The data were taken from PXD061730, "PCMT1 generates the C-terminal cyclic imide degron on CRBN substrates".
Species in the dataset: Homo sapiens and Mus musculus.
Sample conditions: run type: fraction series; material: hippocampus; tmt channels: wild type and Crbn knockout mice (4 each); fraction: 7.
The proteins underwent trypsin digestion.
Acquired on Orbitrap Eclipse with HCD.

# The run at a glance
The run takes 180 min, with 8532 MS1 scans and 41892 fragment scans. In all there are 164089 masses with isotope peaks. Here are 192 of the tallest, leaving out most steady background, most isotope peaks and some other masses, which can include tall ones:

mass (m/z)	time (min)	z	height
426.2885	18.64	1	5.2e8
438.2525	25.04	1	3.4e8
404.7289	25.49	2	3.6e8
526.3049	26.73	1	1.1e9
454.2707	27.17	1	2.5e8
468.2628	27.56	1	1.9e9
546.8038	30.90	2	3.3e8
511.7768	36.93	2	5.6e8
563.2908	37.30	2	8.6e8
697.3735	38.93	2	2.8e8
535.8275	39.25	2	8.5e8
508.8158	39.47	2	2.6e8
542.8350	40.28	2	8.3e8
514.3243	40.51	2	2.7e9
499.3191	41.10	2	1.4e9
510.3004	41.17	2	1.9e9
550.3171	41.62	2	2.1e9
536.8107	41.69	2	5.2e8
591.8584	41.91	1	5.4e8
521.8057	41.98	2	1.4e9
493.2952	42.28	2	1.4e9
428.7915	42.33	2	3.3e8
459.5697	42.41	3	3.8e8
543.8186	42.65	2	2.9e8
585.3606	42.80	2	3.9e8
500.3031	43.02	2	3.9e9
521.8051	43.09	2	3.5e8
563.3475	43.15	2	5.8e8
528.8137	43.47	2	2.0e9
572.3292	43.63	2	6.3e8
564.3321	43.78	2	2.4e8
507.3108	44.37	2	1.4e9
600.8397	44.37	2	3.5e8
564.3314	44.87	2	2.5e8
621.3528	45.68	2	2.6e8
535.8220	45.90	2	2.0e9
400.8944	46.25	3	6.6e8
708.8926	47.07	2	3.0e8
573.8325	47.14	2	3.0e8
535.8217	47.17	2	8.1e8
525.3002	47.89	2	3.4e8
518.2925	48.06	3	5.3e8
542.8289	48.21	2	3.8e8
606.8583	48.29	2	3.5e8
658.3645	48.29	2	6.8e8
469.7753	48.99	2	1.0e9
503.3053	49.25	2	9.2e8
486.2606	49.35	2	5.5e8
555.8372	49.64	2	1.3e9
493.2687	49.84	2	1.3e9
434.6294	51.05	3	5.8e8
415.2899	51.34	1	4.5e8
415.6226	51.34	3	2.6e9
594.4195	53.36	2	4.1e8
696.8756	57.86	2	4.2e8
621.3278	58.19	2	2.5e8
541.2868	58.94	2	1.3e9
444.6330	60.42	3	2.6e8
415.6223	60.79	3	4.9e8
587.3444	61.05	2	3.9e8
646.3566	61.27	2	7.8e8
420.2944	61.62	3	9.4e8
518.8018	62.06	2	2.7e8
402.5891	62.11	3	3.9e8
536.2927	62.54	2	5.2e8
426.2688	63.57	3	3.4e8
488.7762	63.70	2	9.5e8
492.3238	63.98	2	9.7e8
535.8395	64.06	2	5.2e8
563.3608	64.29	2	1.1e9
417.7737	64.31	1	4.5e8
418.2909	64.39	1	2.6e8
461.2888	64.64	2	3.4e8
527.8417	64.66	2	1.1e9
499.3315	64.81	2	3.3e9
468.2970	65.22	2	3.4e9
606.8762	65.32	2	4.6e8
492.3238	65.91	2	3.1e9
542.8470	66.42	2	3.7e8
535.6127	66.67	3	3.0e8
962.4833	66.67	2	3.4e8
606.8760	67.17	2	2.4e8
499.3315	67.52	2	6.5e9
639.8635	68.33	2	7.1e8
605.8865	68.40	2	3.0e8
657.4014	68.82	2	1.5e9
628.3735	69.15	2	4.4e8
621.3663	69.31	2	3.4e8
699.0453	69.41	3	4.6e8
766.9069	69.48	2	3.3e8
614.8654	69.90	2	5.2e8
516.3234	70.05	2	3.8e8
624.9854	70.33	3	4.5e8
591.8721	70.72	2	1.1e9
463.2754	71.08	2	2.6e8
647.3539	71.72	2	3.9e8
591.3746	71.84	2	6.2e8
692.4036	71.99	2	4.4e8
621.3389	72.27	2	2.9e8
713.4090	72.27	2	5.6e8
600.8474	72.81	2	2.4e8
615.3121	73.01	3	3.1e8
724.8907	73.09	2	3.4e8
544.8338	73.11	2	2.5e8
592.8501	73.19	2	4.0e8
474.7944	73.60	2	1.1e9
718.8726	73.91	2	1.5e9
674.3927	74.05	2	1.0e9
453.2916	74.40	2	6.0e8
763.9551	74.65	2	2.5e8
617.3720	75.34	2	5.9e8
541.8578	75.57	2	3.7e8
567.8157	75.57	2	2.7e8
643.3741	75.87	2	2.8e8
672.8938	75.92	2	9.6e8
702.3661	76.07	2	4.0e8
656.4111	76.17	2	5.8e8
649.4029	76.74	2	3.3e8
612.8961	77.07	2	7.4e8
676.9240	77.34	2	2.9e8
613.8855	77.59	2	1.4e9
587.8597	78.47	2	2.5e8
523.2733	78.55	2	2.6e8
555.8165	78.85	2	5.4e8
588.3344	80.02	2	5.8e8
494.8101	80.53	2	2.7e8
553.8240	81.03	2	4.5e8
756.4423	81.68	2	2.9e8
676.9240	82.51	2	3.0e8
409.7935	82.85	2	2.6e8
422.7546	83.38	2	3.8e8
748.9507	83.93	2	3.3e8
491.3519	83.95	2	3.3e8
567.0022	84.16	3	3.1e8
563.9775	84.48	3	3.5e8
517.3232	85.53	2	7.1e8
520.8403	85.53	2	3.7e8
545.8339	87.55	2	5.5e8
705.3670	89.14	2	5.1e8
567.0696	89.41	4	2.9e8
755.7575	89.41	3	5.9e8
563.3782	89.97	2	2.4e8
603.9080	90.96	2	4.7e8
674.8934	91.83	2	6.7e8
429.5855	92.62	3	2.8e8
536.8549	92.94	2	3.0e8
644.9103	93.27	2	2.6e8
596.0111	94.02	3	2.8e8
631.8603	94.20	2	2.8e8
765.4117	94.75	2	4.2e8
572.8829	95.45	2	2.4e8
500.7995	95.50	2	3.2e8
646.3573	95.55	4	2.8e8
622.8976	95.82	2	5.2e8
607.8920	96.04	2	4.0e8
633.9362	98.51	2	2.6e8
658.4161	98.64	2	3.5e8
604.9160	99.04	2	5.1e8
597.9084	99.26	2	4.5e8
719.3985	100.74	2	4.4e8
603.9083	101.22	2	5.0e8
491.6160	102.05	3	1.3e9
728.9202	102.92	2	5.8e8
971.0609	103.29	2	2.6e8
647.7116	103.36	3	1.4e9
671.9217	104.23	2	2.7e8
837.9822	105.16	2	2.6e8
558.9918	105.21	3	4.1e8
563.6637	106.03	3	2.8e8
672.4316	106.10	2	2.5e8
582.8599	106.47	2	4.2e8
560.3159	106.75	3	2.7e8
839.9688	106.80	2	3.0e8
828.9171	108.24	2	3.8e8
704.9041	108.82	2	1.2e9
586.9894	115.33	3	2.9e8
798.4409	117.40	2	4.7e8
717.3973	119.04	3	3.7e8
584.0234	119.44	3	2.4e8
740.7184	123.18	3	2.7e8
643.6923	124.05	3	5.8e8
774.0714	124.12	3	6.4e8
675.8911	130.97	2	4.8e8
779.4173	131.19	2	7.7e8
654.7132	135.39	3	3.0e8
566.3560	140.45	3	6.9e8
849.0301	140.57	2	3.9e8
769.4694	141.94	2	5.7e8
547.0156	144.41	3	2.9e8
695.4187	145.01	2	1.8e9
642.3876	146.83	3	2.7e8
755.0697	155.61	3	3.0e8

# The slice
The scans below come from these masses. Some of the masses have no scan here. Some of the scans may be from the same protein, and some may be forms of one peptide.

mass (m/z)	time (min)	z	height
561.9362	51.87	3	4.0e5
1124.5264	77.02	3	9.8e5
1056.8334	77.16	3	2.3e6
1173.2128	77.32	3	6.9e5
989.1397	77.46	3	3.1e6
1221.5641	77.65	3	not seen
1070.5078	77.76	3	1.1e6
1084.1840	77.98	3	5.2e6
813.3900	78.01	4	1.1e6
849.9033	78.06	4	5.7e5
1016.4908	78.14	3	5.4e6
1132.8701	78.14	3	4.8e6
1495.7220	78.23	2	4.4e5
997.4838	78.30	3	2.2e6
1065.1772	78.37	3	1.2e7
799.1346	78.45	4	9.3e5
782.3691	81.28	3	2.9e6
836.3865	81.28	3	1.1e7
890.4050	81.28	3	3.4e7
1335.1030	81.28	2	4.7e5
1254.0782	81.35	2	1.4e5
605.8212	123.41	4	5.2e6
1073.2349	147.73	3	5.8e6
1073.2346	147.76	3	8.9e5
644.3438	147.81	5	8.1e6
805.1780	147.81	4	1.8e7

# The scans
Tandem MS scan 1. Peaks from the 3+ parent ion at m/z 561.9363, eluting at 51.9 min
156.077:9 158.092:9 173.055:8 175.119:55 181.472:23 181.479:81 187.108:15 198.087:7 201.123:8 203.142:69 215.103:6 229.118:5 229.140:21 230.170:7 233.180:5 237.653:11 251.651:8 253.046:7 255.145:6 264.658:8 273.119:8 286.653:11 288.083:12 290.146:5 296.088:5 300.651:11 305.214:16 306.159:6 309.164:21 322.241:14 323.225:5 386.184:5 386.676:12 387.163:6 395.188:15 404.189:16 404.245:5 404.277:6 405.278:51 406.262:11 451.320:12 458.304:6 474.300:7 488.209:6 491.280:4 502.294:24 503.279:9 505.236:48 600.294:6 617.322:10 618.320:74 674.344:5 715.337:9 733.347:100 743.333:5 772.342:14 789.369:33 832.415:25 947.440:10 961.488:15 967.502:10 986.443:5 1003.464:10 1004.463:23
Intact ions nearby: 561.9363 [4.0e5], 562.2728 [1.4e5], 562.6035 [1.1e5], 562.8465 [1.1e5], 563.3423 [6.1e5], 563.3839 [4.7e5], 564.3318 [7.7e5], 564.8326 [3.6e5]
What each peak is: 158.092 [y1-NH3+], 175.119 [y1+], 273.119 [y2-NH3+], 290.146 [y2+], 305.214 [intact tag], 387.163 [y3-NH3+], 404.189 [y3+], 488.209 [y4-NH3+], 502.294 [b2-CH4SO+], 505.236 [y4+], 618.320 [y5+], 715.337 [y6-H2O+], 733.347 [y6+], 832.415 [y7+], 947.440 [y8+], 1004.463 [y9+]
Ranked matches:
#1 [TMTpro]-M[Oxidation]NNGDVDLTNDR, very high

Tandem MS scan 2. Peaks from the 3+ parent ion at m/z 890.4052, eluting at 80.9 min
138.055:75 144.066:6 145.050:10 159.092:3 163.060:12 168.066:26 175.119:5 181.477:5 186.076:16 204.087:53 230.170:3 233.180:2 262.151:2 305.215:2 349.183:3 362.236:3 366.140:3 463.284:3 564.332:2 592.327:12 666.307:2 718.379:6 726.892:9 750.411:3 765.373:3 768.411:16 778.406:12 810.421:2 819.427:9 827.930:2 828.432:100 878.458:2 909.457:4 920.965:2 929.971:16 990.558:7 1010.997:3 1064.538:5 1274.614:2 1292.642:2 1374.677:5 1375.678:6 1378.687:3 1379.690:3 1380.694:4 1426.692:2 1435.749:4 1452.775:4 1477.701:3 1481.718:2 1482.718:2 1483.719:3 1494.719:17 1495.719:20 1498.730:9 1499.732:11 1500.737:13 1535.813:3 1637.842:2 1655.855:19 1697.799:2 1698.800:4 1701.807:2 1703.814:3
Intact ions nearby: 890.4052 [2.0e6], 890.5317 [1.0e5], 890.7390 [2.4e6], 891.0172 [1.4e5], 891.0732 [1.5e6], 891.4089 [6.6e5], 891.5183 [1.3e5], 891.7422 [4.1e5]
What each peak is: 138.055 [HexNAc fragment oxonium], 144.066 [HexNAc fragment oxonium], 159.092 [immonium W], 168.066 [HexNAc-2H2O oxonium], 175.119 [y1+], 186.076 [HexNAc-H2O oxonium], 204.087 [HexNAc oxonium], 262.151 [y2+], 305.215 [intact tag], 349.183 [y3+], 362.236 [b1+], 366.140 [HexHexNAc oxonium], 463.284 [b2+], 564.332 [a3+], 592.327 [b3+], 726.892 [Y0++], 750.411 [a4+], 778.406 [b4+], 828.432 [Y1++], 929.971 [Y2++], 990.558 [b6+], 1010.997 [Y3++], 1452.775 [Y0+], 1655.855 [Y1+]
Ranked matches:
#1 [TMTpro]-GTEWLVN[Glycan:HexNAc2Hex5]SSR, high

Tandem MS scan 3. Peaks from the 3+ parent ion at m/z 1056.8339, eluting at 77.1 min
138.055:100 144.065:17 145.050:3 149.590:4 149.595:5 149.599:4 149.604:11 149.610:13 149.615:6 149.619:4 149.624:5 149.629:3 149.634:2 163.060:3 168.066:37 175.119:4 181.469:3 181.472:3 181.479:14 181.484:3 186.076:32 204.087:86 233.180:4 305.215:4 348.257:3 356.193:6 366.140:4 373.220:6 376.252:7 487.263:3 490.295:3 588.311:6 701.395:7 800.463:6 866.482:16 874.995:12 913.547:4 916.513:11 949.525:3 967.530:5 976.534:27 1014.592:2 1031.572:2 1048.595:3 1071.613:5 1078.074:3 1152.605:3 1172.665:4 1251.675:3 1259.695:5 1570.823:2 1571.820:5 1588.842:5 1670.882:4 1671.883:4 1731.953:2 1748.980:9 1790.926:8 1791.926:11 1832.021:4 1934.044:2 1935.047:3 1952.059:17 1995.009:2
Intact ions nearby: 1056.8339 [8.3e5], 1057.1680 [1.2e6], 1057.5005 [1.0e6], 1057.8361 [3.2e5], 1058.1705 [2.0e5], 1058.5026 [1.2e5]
What each peak is: 138.055 [HexNAc fragment oxonium], 144.065 [HexNAc fragment oxonium], 168.066 [HexNAc-2H2O oxonium], 175.119 [y1+], 186.076 [HexNAc-H2O oxonium], 204.087 [HexNAc oxonium], 305.215 [intact tag], 348.257 [a1+], 356.193 [y3-NH3+], 366.140 [HexHexNAc oxonium], 373.220 [y3+], 376.252 [b1+], 487.263 [y4+], 490.295 [b2+], 588.311 [y5+], 701.395 [y6+], 800.463 [y7+], 874.995 [Y0++], 913.547 [y8+], 949.525 [b7+], 976.534 [Y1++], 1014.592 [y9+], 1031.572 [b8-NH3+], 1048.595 [b8+], 1071.613 [y10+], 1078.074 [Y2++], 1172.665 [y11+], 1259.695 [y12+], 1748.980 [Y0+], 1952.059 [Y1+]
Ranked matches:
#1 [TMTpro]-AN[Glycan:HexNAc3Hex5]STGTLVITNPTR, high

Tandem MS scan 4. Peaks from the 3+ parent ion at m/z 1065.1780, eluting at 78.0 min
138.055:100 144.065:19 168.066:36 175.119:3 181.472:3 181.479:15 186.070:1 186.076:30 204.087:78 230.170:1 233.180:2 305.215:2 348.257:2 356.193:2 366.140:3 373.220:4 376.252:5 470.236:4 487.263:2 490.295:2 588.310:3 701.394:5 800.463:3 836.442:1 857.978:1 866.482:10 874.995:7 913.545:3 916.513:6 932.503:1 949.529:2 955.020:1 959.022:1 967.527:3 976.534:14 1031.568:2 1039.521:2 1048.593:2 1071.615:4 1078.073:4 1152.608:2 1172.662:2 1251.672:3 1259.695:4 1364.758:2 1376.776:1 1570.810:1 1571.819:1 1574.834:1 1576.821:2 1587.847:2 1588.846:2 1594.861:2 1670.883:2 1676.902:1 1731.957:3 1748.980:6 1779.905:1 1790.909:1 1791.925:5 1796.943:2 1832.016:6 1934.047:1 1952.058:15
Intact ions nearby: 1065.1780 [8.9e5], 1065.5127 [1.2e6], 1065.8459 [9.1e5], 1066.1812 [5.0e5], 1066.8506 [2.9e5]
What each peak is: 138.055 [HexNAc fragment oxonium], 144.065 [HexNAc fragment oxonium], 168.066 [HexNAc-2H2O oxonium], 175.119 [y1+], 186.076 [HexNAc-H2O oxonium], 204.087 [HexNAc oxonium], 305.215 [intact tag], 348.257 [a1+], 356.193 [y3-NH3+], 366.140 [HexHexNAc oxonium], 373.220 [y3+], 376.252 [b1+], 470.236 [y4-NH3+], 487.263 [y4+], 490.295 [b2+], 588.310 [y5+], 701.394 [y6+], 800.463 [y7+], 836.442 [b6+], 874.995 [Y0++], 913.545 [y8+], 932.503 [b7-NH3+], 949.529 [b7+], 976.534 [Y1++], 1031.568 [b8-NH3+], 1048.593 [b8+], 1071.615 [y10+], 1078.073 [Y2++], 1172.662 [y11+], 1259.695 [y12+], 1376.776 [b11+], 1748.980 [Y0+], 1952.058 [Y1+]
Ranked matches:
#1 [TMTpro]-ANSTGTLVITNPTR plus an N-glycan near 1445 Da; its composition is open, high

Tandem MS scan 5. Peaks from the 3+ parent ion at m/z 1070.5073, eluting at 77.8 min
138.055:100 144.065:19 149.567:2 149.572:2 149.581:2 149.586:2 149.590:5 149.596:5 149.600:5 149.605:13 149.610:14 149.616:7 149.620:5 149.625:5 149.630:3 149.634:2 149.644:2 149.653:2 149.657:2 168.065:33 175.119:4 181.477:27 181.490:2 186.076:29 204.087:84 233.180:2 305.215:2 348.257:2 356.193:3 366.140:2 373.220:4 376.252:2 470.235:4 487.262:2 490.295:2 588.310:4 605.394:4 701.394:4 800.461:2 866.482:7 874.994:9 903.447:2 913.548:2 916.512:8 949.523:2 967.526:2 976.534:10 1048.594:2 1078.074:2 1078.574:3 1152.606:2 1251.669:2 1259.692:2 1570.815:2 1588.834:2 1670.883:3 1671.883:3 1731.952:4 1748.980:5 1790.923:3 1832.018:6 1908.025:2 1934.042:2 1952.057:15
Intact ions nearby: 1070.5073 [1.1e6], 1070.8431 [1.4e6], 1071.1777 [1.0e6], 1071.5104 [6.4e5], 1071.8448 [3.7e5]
What each peak is: 138.055 [HexNAc fragment oxonium], 144.065 [HexNAc fragment oxonium], 168.065 [HexNAc-2H2O oxonium], 175.119 [y1+], 186.076 [HexNAc-H2O oxonium], 204.087 [HexNAc oxonium], 305.215 [intact tag], 348.257 [a1+], 356.193 [y3-NH3+], 366.140 [HexHexNAc oxonium], 373.220 [y3+], 376.252 [b1+], 470.235 [y4-NH3+], 487.262 [y4+], 490.295 [b2+], 588.310 [y5+], 701.394 [y6+], 800.461 [y7+], 874.994 [Y0++], 913.548 [y8+], 949.523 [b7+], 976.534 [Y1++], 1048.594 [b8+], 1078.074 [Y2++], 1078.574 [Y2++ isotope], 1259.692 [y12+], 1748.980 [Y0+], 1952.057 [Y1+]
Ranked matches:
#1 [TMTpro]-AN[Glycan:HexNAc4Hex4]STGTLVITNPTR, high

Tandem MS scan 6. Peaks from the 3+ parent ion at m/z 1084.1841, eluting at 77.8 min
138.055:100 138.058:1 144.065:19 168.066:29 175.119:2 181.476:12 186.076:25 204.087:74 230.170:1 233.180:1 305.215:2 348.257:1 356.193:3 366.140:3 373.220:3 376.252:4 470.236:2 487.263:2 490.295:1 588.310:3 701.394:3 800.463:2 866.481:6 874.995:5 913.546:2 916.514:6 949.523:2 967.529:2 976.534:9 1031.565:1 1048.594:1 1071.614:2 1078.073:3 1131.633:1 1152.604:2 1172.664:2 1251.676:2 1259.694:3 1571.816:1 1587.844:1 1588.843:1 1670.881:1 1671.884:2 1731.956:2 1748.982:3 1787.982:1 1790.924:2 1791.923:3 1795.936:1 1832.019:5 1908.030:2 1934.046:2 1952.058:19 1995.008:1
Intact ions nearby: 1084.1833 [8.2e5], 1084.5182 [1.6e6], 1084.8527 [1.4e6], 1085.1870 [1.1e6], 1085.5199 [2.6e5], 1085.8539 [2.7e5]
What each peak is: 138.055 [HexNAc fragment oxonium], 144.065 [HexNAc fragment oxonium], 168.066 [HexNAc-2H2O oxonium], 175.119 [y1+], 186.076 [HexNAc-H2O oxonium], 204.087 [HexNAc oxonium], 305.215 [intact tag], 348.257 [a1+], 356.193 [y3-NH3+], 366.140 [HexHexNAc oxonium], 373.220 [y3+], 376.252 [b1+], 470.236 [y4-NH3+], 487.263 [y4+], 490.295 [b2+], 588.310 [y5+], 701.394 [y6+], 800.463 [y7+], 874.995 [Y0++], 913.546 [y8+], 949.523 [b7+], 976.534 [Y1++], 1031.565 [b8-NH3+], 1048.594 [b8+], 1071.614 [y10+], 1078.073 [Y2++], 1172.664 [y11+], 1259.694 [y12+], 1748.982 [Y0+], 1952.058 [Y1+]
Ranked matches:
#1 [TMTpro]-AN[Glycan:HexNAc5Hex3]STGTLVITNPTR, high

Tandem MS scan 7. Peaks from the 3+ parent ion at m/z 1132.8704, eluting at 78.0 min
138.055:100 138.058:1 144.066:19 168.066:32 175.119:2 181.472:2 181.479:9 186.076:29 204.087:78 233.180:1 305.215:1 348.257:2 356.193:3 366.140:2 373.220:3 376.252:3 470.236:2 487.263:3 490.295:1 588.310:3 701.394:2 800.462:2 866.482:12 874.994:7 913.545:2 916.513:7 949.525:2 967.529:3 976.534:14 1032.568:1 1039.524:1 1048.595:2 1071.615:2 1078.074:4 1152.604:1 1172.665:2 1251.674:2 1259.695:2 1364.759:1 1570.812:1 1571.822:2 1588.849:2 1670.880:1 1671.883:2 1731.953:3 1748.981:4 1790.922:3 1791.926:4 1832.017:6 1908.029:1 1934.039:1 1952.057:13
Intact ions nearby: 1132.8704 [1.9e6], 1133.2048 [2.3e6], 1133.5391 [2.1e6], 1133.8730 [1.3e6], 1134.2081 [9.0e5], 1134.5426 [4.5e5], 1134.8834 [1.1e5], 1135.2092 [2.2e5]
What each peak is: 138.055 [HexNAc fragment oxonium], 144.066 [HexNAc fragment oxonium], 168.066 [HexNAc-2H2O oxonium], 175.119 [y1+], 186.076 [HexNAc-H2O oxonium], 204.087 [HexNAc oxonium], 305.215 [intact tag], 348.257 [a1+], 356.193 [y3-NH3+], 366.140 [HexHexNAc oxonium], 373.220 [y3+], 376.252 [b1+], 470.236 [y4-NH3+], 487.263 [y4+], 490.295 [b2+], 588.310 [y5+], 701.394 [y6+], 800.462 [y7+], 874.994 [Y0++], 913.545 [y8+], 949.525 [b7+], 976.534 [Y1++], 1048.595 [b8+], 1071.615 [y10+], 1078.074 [Y2++], 1172.665 [y11+], 1259.695 [y12+], 1748.981 [Y0+], 1952.057 [Y1+]
Ranked matches:
#1 [TMTpro]-ANSTGTLVITNPTR, glycosylated (about 1648 Da of glycan, composition uncertain), high

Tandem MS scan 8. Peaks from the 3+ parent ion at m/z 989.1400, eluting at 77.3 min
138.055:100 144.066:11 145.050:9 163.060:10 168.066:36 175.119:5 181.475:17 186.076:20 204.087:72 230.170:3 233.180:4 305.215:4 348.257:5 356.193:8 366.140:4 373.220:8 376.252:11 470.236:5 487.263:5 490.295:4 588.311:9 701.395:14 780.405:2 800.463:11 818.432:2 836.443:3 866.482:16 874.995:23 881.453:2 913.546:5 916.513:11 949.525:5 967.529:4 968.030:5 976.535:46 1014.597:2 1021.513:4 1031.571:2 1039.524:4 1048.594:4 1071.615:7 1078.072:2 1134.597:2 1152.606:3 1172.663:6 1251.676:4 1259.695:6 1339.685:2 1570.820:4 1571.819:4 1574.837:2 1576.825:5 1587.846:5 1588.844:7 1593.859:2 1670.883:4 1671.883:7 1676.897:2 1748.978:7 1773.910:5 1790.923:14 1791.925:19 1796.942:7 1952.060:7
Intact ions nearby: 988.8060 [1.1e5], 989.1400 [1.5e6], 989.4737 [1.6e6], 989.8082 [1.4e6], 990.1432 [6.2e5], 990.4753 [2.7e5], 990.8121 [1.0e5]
What each peak is: 138.055 [HexNAc fragment oxonium], 144.066 [HexNAc fragment oxonium], 168.066 [HexNAc-2H2O oxonium], 175.119 [y1+], 186.076 [HexNAc-H2O oxonium], 204.087 [HexNAc oxonium], 305.215 [intact tag], 348.257 [a1+], 356.193 [y3-NH3+], 366.140 [HexHexNAc oxonium], 373.220 [y3+], 376.252 [b1+], 470.236 [y4-NH3+], 487.263 [y4+], 490.295 [b2+], 588.311 [y5+], 701.395 [y6+], 800.463 [y7+], 818.432 [b6-H2O+], 836.443 [b6+], 874.995 [Y0++], 913.546 [y8+], 949.525 [b7+], 976.535 [Y1++], 1014.597 [y9+], 1031.571 [b8-NH3+], 1048.594 [b8+], 1071.615 [y10+], 1078.072 [Y2++], 1172.663 [y11+], 1259.695 [y12+], 1748.978 [Y0+], 1952.060 [Y1+]
Ranked matches:
#1 [TMTpro]-AN[Glycan:HexNAc2Hex5]STGTLVITNPTR, high

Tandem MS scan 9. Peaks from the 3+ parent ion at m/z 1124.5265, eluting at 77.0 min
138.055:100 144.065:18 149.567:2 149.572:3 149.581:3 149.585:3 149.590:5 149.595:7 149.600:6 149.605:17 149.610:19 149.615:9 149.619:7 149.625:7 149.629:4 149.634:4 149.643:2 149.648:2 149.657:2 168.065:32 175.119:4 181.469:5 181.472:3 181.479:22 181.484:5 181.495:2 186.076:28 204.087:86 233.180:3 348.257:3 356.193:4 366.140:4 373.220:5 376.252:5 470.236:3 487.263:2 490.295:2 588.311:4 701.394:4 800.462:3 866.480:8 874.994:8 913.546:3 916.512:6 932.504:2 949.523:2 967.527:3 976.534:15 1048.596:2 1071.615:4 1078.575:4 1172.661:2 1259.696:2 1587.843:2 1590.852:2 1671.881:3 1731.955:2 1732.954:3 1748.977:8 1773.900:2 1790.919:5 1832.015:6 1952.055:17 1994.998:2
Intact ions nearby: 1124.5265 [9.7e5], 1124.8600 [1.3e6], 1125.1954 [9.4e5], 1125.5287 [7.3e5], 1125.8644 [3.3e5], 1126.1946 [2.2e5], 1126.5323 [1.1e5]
What each peak is: 138.055 [HexNAc fragment oxonium], 144.065 [HexNAc fragment oxonium], 168.065 [HexNAc-2H2O oxonium], 175.119 [y1+], 186.076 [HexNAc-H2O oxonium], 204.087 [HexNAc oxonium], 348.257 [a1+], 356.193 [y3-NH3+], 366.140 [HexHexNAc oxonium], 373.220 [y3+], 376.252 [b1+], 470.236 [y4-NH3+], 487.263 [y4+], 490.295 [b2+], 588.311 [y5+], 701.394 [y6+], 800.462 [y7+], 874.994 [Y0++], 913.546 [y8+], 932.504 [b7-NH3+], 949.523 [b7+], 976.534 [Y1++], 1048.596 [b8+], 1071.615 [y10+], 1172.661 [y11+], 1259.696 [y12+], 1748.977 [Y0+], 1952.055 [Y1+]
Ranked matches:
#1 [TMTpro]-AN[Glycan:HexNAc4Hex5]STGTLVITNPTR, high

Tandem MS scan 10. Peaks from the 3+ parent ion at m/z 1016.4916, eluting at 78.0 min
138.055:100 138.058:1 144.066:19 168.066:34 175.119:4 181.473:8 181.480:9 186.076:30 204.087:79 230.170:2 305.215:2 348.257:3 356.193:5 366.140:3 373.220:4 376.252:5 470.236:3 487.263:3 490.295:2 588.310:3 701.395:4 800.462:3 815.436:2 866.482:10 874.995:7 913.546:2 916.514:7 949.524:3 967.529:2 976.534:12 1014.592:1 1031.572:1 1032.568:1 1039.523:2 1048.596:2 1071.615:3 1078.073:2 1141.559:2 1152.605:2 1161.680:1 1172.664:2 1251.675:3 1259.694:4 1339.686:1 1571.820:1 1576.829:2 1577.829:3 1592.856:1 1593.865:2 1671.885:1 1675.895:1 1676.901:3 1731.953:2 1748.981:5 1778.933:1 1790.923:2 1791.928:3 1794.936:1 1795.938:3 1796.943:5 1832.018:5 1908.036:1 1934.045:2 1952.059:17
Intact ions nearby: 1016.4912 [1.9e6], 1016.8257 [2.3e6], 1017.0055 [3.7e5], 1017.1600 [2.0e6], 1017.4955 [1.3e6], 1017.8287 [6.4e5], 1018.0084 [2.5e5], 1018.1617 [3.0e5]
What each peak is: 138.055 [HexNAc fragment oxonium], 144.066 [HexNAc fragment oxonium], 168.066 [HexNAc-2H2O oxonium], 175.119 [y1+], 186.076 [HexNAc-H2O oxonium], 204.087 [HexNAc oxonium], 305.215 [intact tag], 348.257 [a1+], 356.193 [y3-NH3+], 366.140 [HexHexNAc oxonium], 373.220 [y3+], 376.252 [b1+], 470.236 [y4-NH3+], 487.263 [y4+], 490.295 [b2+], 588.310 [y5+], 701.395 [y6+], 800.462 [y7+], 874.995 [Y0++], 913.546 [y8+], 949.524 [b7+], 976.534 [Y1++], 1014.592 [y9+], 1031.572 [b8-NH3+], 1032.568 [b8-NH3+ isotope], 1048.596 [b8+], 1071.615 [y10+], 1078.073 [Y2++], 1161.680 [b9+], 1172.664 [y11+], 1259.694 [y12+], 1748.981 [Y0+], 1952.059 [Y1+]
Ranked matches:
#1 [TMTpro]-AN[Glycan:HexNAc4Hex3]STGTLVITNPTR, high

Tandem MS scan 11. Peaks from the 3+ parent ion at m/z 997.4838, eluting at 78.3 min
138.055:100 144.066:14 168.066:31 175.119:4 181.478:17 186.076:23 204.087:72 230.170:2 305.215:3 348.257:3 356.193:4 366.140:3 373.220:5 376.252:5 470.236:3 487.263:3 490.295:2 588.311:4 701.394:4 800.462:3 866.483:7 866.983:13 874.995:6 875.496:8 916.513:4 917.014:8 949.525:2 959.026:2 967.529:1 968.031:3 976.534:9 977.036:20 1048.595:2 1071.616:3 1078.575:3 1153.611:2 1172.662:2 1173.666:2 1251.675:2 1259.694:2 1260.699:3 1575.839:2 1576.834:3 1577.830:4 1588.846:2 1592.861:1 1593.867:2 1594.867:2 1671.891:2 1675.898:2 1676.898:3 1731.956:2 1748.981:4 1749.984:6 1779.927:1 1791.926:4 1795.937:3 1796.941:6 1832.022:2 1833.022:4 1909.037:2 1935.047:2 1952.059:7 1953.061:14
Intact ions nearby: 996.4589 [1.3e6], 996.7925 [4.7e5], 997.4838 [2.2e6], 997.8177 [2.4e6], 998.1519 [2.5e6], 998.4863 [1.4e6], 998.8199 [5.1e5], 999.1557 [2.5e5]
What each peak is: 138.055 [HexNAc fragment oxonium], 144.066 [HexNAc fragment oxonium], 168.066 [HexNAc-2H2O oxonium], 175.119 [y1+], 186.076 [HexNAc-H2O oxonium], 204.087 [HexNAc oxonium], 305.215 [intact tag], 348.257 [a1+], 356.193 [y3-NH3+], 366.140 [HexHexNAc oxonium], 373.220 [y3+], 376.252 [b1+], 470.236 [y4-NH3+], 487.263 [y4+], 490.295 [b2+], 588.311 [y5+], 701.394 [y6+], 800.462 [y7+], 874.995 [Y0++], 875.496 [Y0++ isotope], 949.525 [b7+], 976.534 [Y1++], 977.036 [Y1++ isotope], 1048.595 [b8+], 1071.616 [y10+], 1172.662 [y11+], 1173.666 [y11+ isotope], 1259.694 [y12+], 1260.699 [y12+ isotope], 1748.981 [Y0+], 1749.984 [Y0+ isotope], 1952.059 [Y1+], 1953.061 [Y1+ isotope]
Ranked matches:
#1 [TMTpro]-ANSTGTLVITNPTR plus an N-glycan near 1241 Da; its composition is open, high

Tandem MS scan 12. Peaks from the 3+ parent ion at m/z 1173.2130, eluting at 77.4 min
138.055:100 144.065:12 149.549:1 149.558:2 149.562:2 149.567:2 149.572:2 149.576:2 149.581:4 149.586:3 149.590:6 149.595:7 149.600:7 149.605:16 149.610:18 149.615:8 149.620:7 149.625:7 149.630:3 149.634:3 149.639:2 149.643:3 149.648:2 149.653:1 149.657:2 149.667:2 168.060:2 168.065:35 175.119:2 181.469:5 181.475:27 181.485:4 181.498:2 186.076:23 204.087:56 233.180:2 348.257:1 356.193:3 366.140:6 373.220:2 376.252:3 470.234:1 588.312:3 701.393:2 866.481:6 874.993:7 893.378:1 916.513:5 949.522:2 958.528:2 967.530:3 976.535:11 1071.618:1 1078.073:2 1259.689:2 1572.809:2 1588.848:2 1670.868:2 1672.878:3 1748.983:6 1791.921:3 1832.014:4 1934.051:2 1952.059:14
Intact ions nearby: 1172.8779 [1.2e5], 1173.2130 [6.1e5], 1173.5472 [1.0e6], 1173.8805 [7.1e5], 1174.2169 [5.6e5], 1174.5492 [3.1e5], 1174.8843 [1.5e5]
What each peak is: 138.055 [HexNAc fragment oxonium], 144.065 [HexNAc fragment oxonium], 168.065 [HexNAc-2H2O oxonium], 175.119 [y1+], 186.076 [HexNAc-H2O oxonium], 204.087 [HexNAc oxonium], 348.257 [a1+], 356.193 [y3-NH3+], 366.140 [HexHexNAc oxonium], 373.220 [y3+], 376.252 [b1+], 470.234 [y4-NH3+], 588.312 [y5+], 701.393 [y6+], 874.993 [Y0++], 949.522 [b7+], 976.535 [Y1++], 1071.618 [y10+], 1078.073 [Y2++], 1259.689 [y12+], 1748.983 [Y0+], 1952.059 [Y1+]
Ranked matches:
#1 [TMTpro]-ANSTGTLVITNPTR with an N-glycan of about 1769 Da, composition not settled, high

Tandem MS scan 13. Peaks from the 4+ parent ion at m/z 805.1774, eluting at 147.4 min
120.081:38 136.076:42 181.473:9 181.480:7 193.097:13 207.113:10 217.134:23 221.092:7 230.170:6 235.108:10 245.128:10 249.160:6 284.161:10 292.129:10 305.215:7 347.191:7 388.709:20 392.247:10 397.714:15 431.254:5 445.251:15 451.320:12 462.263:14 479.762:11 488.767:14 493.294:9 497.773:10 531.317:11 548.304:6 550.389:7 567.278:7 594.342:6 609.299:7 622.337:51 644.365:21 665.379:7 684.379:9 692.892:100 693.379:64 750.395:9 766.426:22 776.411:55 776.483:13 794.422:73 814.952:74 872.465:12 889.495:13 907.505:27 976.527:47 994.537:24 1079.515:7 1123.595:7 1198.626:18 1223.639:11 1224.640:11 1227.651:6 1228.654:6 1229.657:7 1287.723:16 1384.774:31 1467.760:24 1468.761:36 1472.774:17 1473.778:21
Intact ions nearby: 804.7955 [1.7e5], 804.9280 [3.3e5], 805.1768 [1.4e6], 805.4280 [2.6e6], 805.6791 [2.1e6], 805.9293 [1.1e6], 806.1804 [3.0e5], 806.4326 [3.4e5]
What each peak is: 120.081 [immonium F], 136.076 [immonium Y], 193.097 [GY-CO internal], 207.113 [SF-CO internal], 217.134 [PF-CO internal], 221.092 [GY internal], 235.108 [SF internal], 245.128 [PF internal], 292.129 [SFG internal], 305.215 [intact tag], 392.247 [b1+], 451.320 [y1+], 462.263 [y9+++], 493.294 [b2+], 531.317 [y6++], 550.389 [y2+], 594.342 [a3+], 609.299 [PPEER internal], 622.337 [b3+], 644.365 [y8++], 665.379 [a4+], 684.379 [y9-NH3++], 692.892 [y9++], 693.379 [b4+], 766.426 [y10++], 776.411 [b5-H2O+], 776.483 [y4+], 794.422 [b5+], 814.952 [y11++], 872.465 [y12++], 889.495 [b6-H2O+], 907.505 [b6+], 976.527 [b7-H2O+], 994.537 [b7+], 1123.595 [b8-H2O+], 1198.626 [b9+], 1287.723 [y8+], 1384.774 [y9+]
Ranked matches:
#1 [TMTpro]-STEATLSFGYLDPFPPEERPEVK[TMTpro], very high

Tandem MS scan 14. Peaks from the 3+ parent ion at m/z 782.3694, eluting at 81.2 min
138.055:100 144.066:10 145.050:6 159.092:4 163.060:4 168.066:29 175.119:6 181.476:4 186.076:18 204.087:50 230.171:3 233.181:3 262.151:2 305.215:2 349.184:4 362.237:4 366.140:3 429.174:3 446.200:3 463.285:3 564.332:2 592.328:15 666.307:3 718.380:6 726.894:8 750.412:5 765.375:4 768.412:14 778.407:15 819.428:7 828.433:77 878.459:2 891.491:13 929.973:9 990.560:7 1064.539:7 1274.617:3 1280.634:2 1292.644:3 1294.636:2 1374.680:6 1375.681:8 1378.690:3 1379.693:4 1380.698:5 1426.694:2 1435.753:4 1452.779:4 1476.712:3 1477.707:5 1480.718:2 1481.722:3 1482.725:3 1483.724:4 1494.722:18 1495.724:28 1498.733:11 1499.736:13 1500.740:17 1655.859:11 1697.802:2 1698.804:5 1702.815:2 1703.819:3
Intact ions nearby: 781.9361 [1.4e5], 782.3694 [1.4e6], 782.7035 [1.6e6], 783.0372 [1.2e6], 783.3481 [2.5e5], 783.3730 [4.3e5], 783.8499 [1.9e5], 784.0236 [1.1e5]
What each peak is: 138.055 [HexNAc fragment oxonium], 144.066 [HexNAc fragment oxonium], 159.092 [immonium W], 168.066 [HexNAc-2H2O oxonium], 175.119 [y1+], 186.076 [HexNAc-H2O oxonium], 204.087 [HexNAc oxonium], 262.151 [y2+], 305.215 [intact tag], 349.184 [y3+], 362.237 [b1+], 366.140 [HexHexNAc oxonium], 446.200 [y4-NH3+], 463.285 [b2+], 564.332 [a3+], 592.328 [b3+], 726.894 [Y0++], 750.412 [a4+], 778.407 [b4+], 828.433 [Y1++], 891.491 [b5+], 929.973 [Y2++], 990.560 [b6+], 1452.779 [Y0+], 1655.859 [Y1+]
Ranked matches:
#1 [TMTpro]-GTEWLVN[Glycan:HexNAc2Hex3]SSR, high

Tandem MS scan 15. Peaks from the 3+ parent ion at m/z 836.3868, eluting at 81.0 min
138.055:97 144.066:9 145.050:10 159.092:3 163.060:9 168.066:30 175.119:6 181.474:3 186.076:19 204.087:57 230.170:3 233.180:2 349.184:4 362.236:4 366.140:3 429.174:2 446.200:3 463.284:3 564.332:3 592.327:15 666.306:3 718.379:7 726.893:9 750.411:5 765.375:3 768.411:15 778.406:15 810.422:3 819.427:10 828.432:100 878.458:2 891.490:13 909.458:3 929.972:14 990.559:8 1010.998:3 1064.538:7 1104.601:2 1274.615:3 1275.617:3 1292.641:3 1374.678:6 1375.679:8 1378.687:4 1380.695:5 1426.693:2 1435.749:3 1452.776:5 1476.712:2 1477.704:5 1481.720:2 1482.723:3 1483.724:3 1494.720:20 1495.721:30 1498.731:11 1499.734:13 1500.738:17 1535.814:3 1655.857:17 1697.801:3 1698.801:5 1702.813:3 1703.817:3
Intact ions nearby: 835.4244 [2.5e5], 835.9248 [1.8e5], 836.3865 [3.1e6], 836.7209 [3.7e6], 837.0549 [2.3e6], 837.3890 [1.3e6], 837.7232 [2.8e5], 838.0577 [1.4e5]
What each peak is: 138.055 [HexNAc fragment oxonium], 144.066 [HexNAc fragment oxonium], 159.092 [immonium W], 168.066 [HexNAc-2H2O oxonium], 175.119 [y1+], 186.076 [HexNAc-H2O oxonium], 204.087 [HexNAc oxonium], 349.184 [y3+], 362.236 [b1+], 366.140 [HexHexNAc oxonium], 446.200 [y4-NH3+], 463.284 [b2+], 564.332 [a3+], 592.327 [b3+], 726.893 [Y0++], 750.411 [a4+], 778.406 [b4+], 828.432 [Y1++], 891.490 [b5+], 929.972 [Y2++], 990.559 [b6+], 1010.998 [Y3++], 1104.601 [b7+], 1452.776 [Y0+], 1655.857 [Y1+]
Ranked matches:
#1 [TMTpro]-GTEWLVN[Glycan:HexNAc2Hex4]SSR, high

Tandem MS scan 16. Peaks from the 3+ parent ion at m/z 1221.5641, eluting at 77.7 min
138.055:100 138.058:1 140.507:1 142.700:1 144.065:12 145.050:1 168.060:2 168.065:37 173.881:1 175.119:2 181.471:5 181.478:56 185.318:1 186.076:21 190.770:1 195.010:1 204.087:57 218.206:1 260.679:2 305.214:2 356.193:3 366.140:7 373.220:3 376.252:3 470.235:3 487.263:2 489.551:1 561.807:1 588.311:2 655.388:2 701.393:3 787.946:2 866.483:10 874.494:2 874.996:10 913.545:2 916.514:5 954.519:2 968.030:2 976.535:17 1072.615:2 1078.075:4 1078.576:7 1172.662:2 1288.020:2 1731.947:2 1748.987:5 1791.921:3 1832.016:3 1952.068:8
What each peak is: 138.055 [HexNAc fragment oxonium], 144.065 [HexNAc fragment oxonium], 168.065 [HexNAc-2H2O oxonium], 175.119 [y1+], 186.076 [HexNAc-H2O oxonium], 204.087 [HexNAc oxonium], 305.214 [intact tag], 356.193 [y3-NH3+], 366.140 [HexHexNAc oxonium], 373.220 [y3+], 376.252 [b1+], 470.235 [y4-NH3+], 487.263 [y4+], 588.311 [y5+], 701.393 [y6+], 874.996 [Y0++], 913.545 [y8+], 976.535 [Y1++], 1078.075 [Y2++], 1078.576 [Y2++ isotope], 1172.662 [y11+], 1748.987 [Y0+], 1952.068 [Y1+]
Ranked matches:
#1 [TMTpro]-ANSTGTLVITNPTR carrying about 1914 Da of N-glycan of unsettled composition, high

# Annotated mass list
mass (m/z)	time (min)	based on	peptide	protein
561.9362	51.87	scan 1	[TMTpro]-M[Oxidation]NNGDVDLTNDR	Cntn1
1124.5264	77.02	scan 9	[TMTpro]-AN[Glycan:HexNAc4Hex5]STGTLVITNPTR	Cntn1
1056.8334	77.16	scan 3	[TMTpro]-AN[Glycan:HexNAc3Hex5]STGTLVITNPTR	Cntn1
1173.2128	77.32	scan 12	[TMTpro]-ANSTGTLVITNPTR, glycosylated (about 1769 Da of glycan, composition uncertain)	Cntn1
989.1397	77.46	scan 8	[TMTpro]-AN[Glycan:HexNAc2Hex5]STGTLVITNPTR	Cntn1
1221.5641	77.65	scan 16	[TMTpro]-ANSTGTLVITNPTR plus an N-glycan near 1914 Da; its composition is open	Cntn1
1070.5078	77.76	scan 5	[TMTpro]-AN[Glycan:HexNAc4Hex4]STGTLVITNPTR	Cntn1
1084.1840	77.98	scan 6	[TMTpro]-AN[Glycan:HexNAc5Hex3]STGTLVITNPTR	Cntn1
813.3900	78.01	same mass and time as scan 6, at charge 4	[TMTpro]-AN[Glycan:HexNAc5Hex3]STGTLVITNPTR	Cntn1
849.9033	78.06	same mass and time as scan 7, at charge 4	[TMTpro]-ANSTGTLVITNPTR carrying about 1648 Da of N-glycan of unsettled composition	Cntn1
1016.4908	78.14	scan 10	[TMTpro]-AN[Glycan:HexNAc4Hex3]STGTLVITNPTR	Cntn1
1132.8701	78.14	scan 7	[TMTpro]-ANSTGTLVITNPTR plus an N-glycan near 1648 Da; its composition is open	Cntn1
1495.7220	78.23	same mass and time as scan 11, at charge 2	[TMTpro]-ANSTGTLVITNPTR plus an N-glycan near 1241 Da; its composition is open	Cntn1
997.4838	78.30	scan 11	[TMTpro]-ANSTGTLVITNPTR with an N-glycan of about 1241 Da, composition not settled	Cntn1
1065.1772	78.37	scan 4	[TMTpro]-ANSTGTLVITNPTR with an N-glycan of about 1445 Da, composition not settled	Cntn1
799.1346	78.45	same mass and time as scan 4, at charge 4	[TMTpro]-ANSTGTLVITNPTR carrying about 1445 Da of N-glycan of unsettled composition	Cntn1
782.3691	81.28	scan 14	[TMTpro]-GTEWLVN[Glycan:HexNAc2Hex3]SSR	Cntn1
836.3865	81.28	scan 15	[TMTpro]-GTEWLVN[Glycan:HexNAc2Hex4]SSR	Cntn1
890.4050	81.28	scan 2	[TMTpro]-GTEWLVN[Glycan:HexNAc2Hex5]SSR	Cntn1
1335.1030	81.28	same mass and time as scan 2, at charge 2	[TMTpro]-GTEWLVN[Glycan:HexNAc2Hex5]SSR	Cntn1
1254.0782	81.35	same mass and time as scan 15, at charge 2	[TMTpro]-GTEWLVN[Glycan:HexNAc2Hex4]SSR	Cntn1
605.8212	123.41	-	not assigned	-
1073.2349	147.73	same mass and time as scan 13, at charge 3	[TMTpro]-STEATLSFGYLDPFPPEERPEVK[TMTpro]	Cntn1
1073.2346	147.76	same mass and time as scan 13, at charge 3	[TMTpro]-STEATLSFGYLDPFPPEERPEVK[TMTpro]	Cntn1
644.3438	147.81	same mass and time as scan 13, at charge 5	[TMTpro]-STEATLSFGYLDPFPPEERPEVK[TMTpro]	Cntn1
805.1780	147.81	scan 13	[TMTpro]-STEATLSFGYLDPFPPEERPEVK[TMTpro]	Cntn1

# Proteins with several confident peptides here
- Scans 1, 2, 3, 4, 5, 6, 7, 8, 9, 10, 11, 12, 13, 14, 15 and 16: 4 peptides of Contactin-1 (Cntn1, P12960). These scans cover residues 79-90, 125-147, 451-460 and 493-506 of its 1020 residues.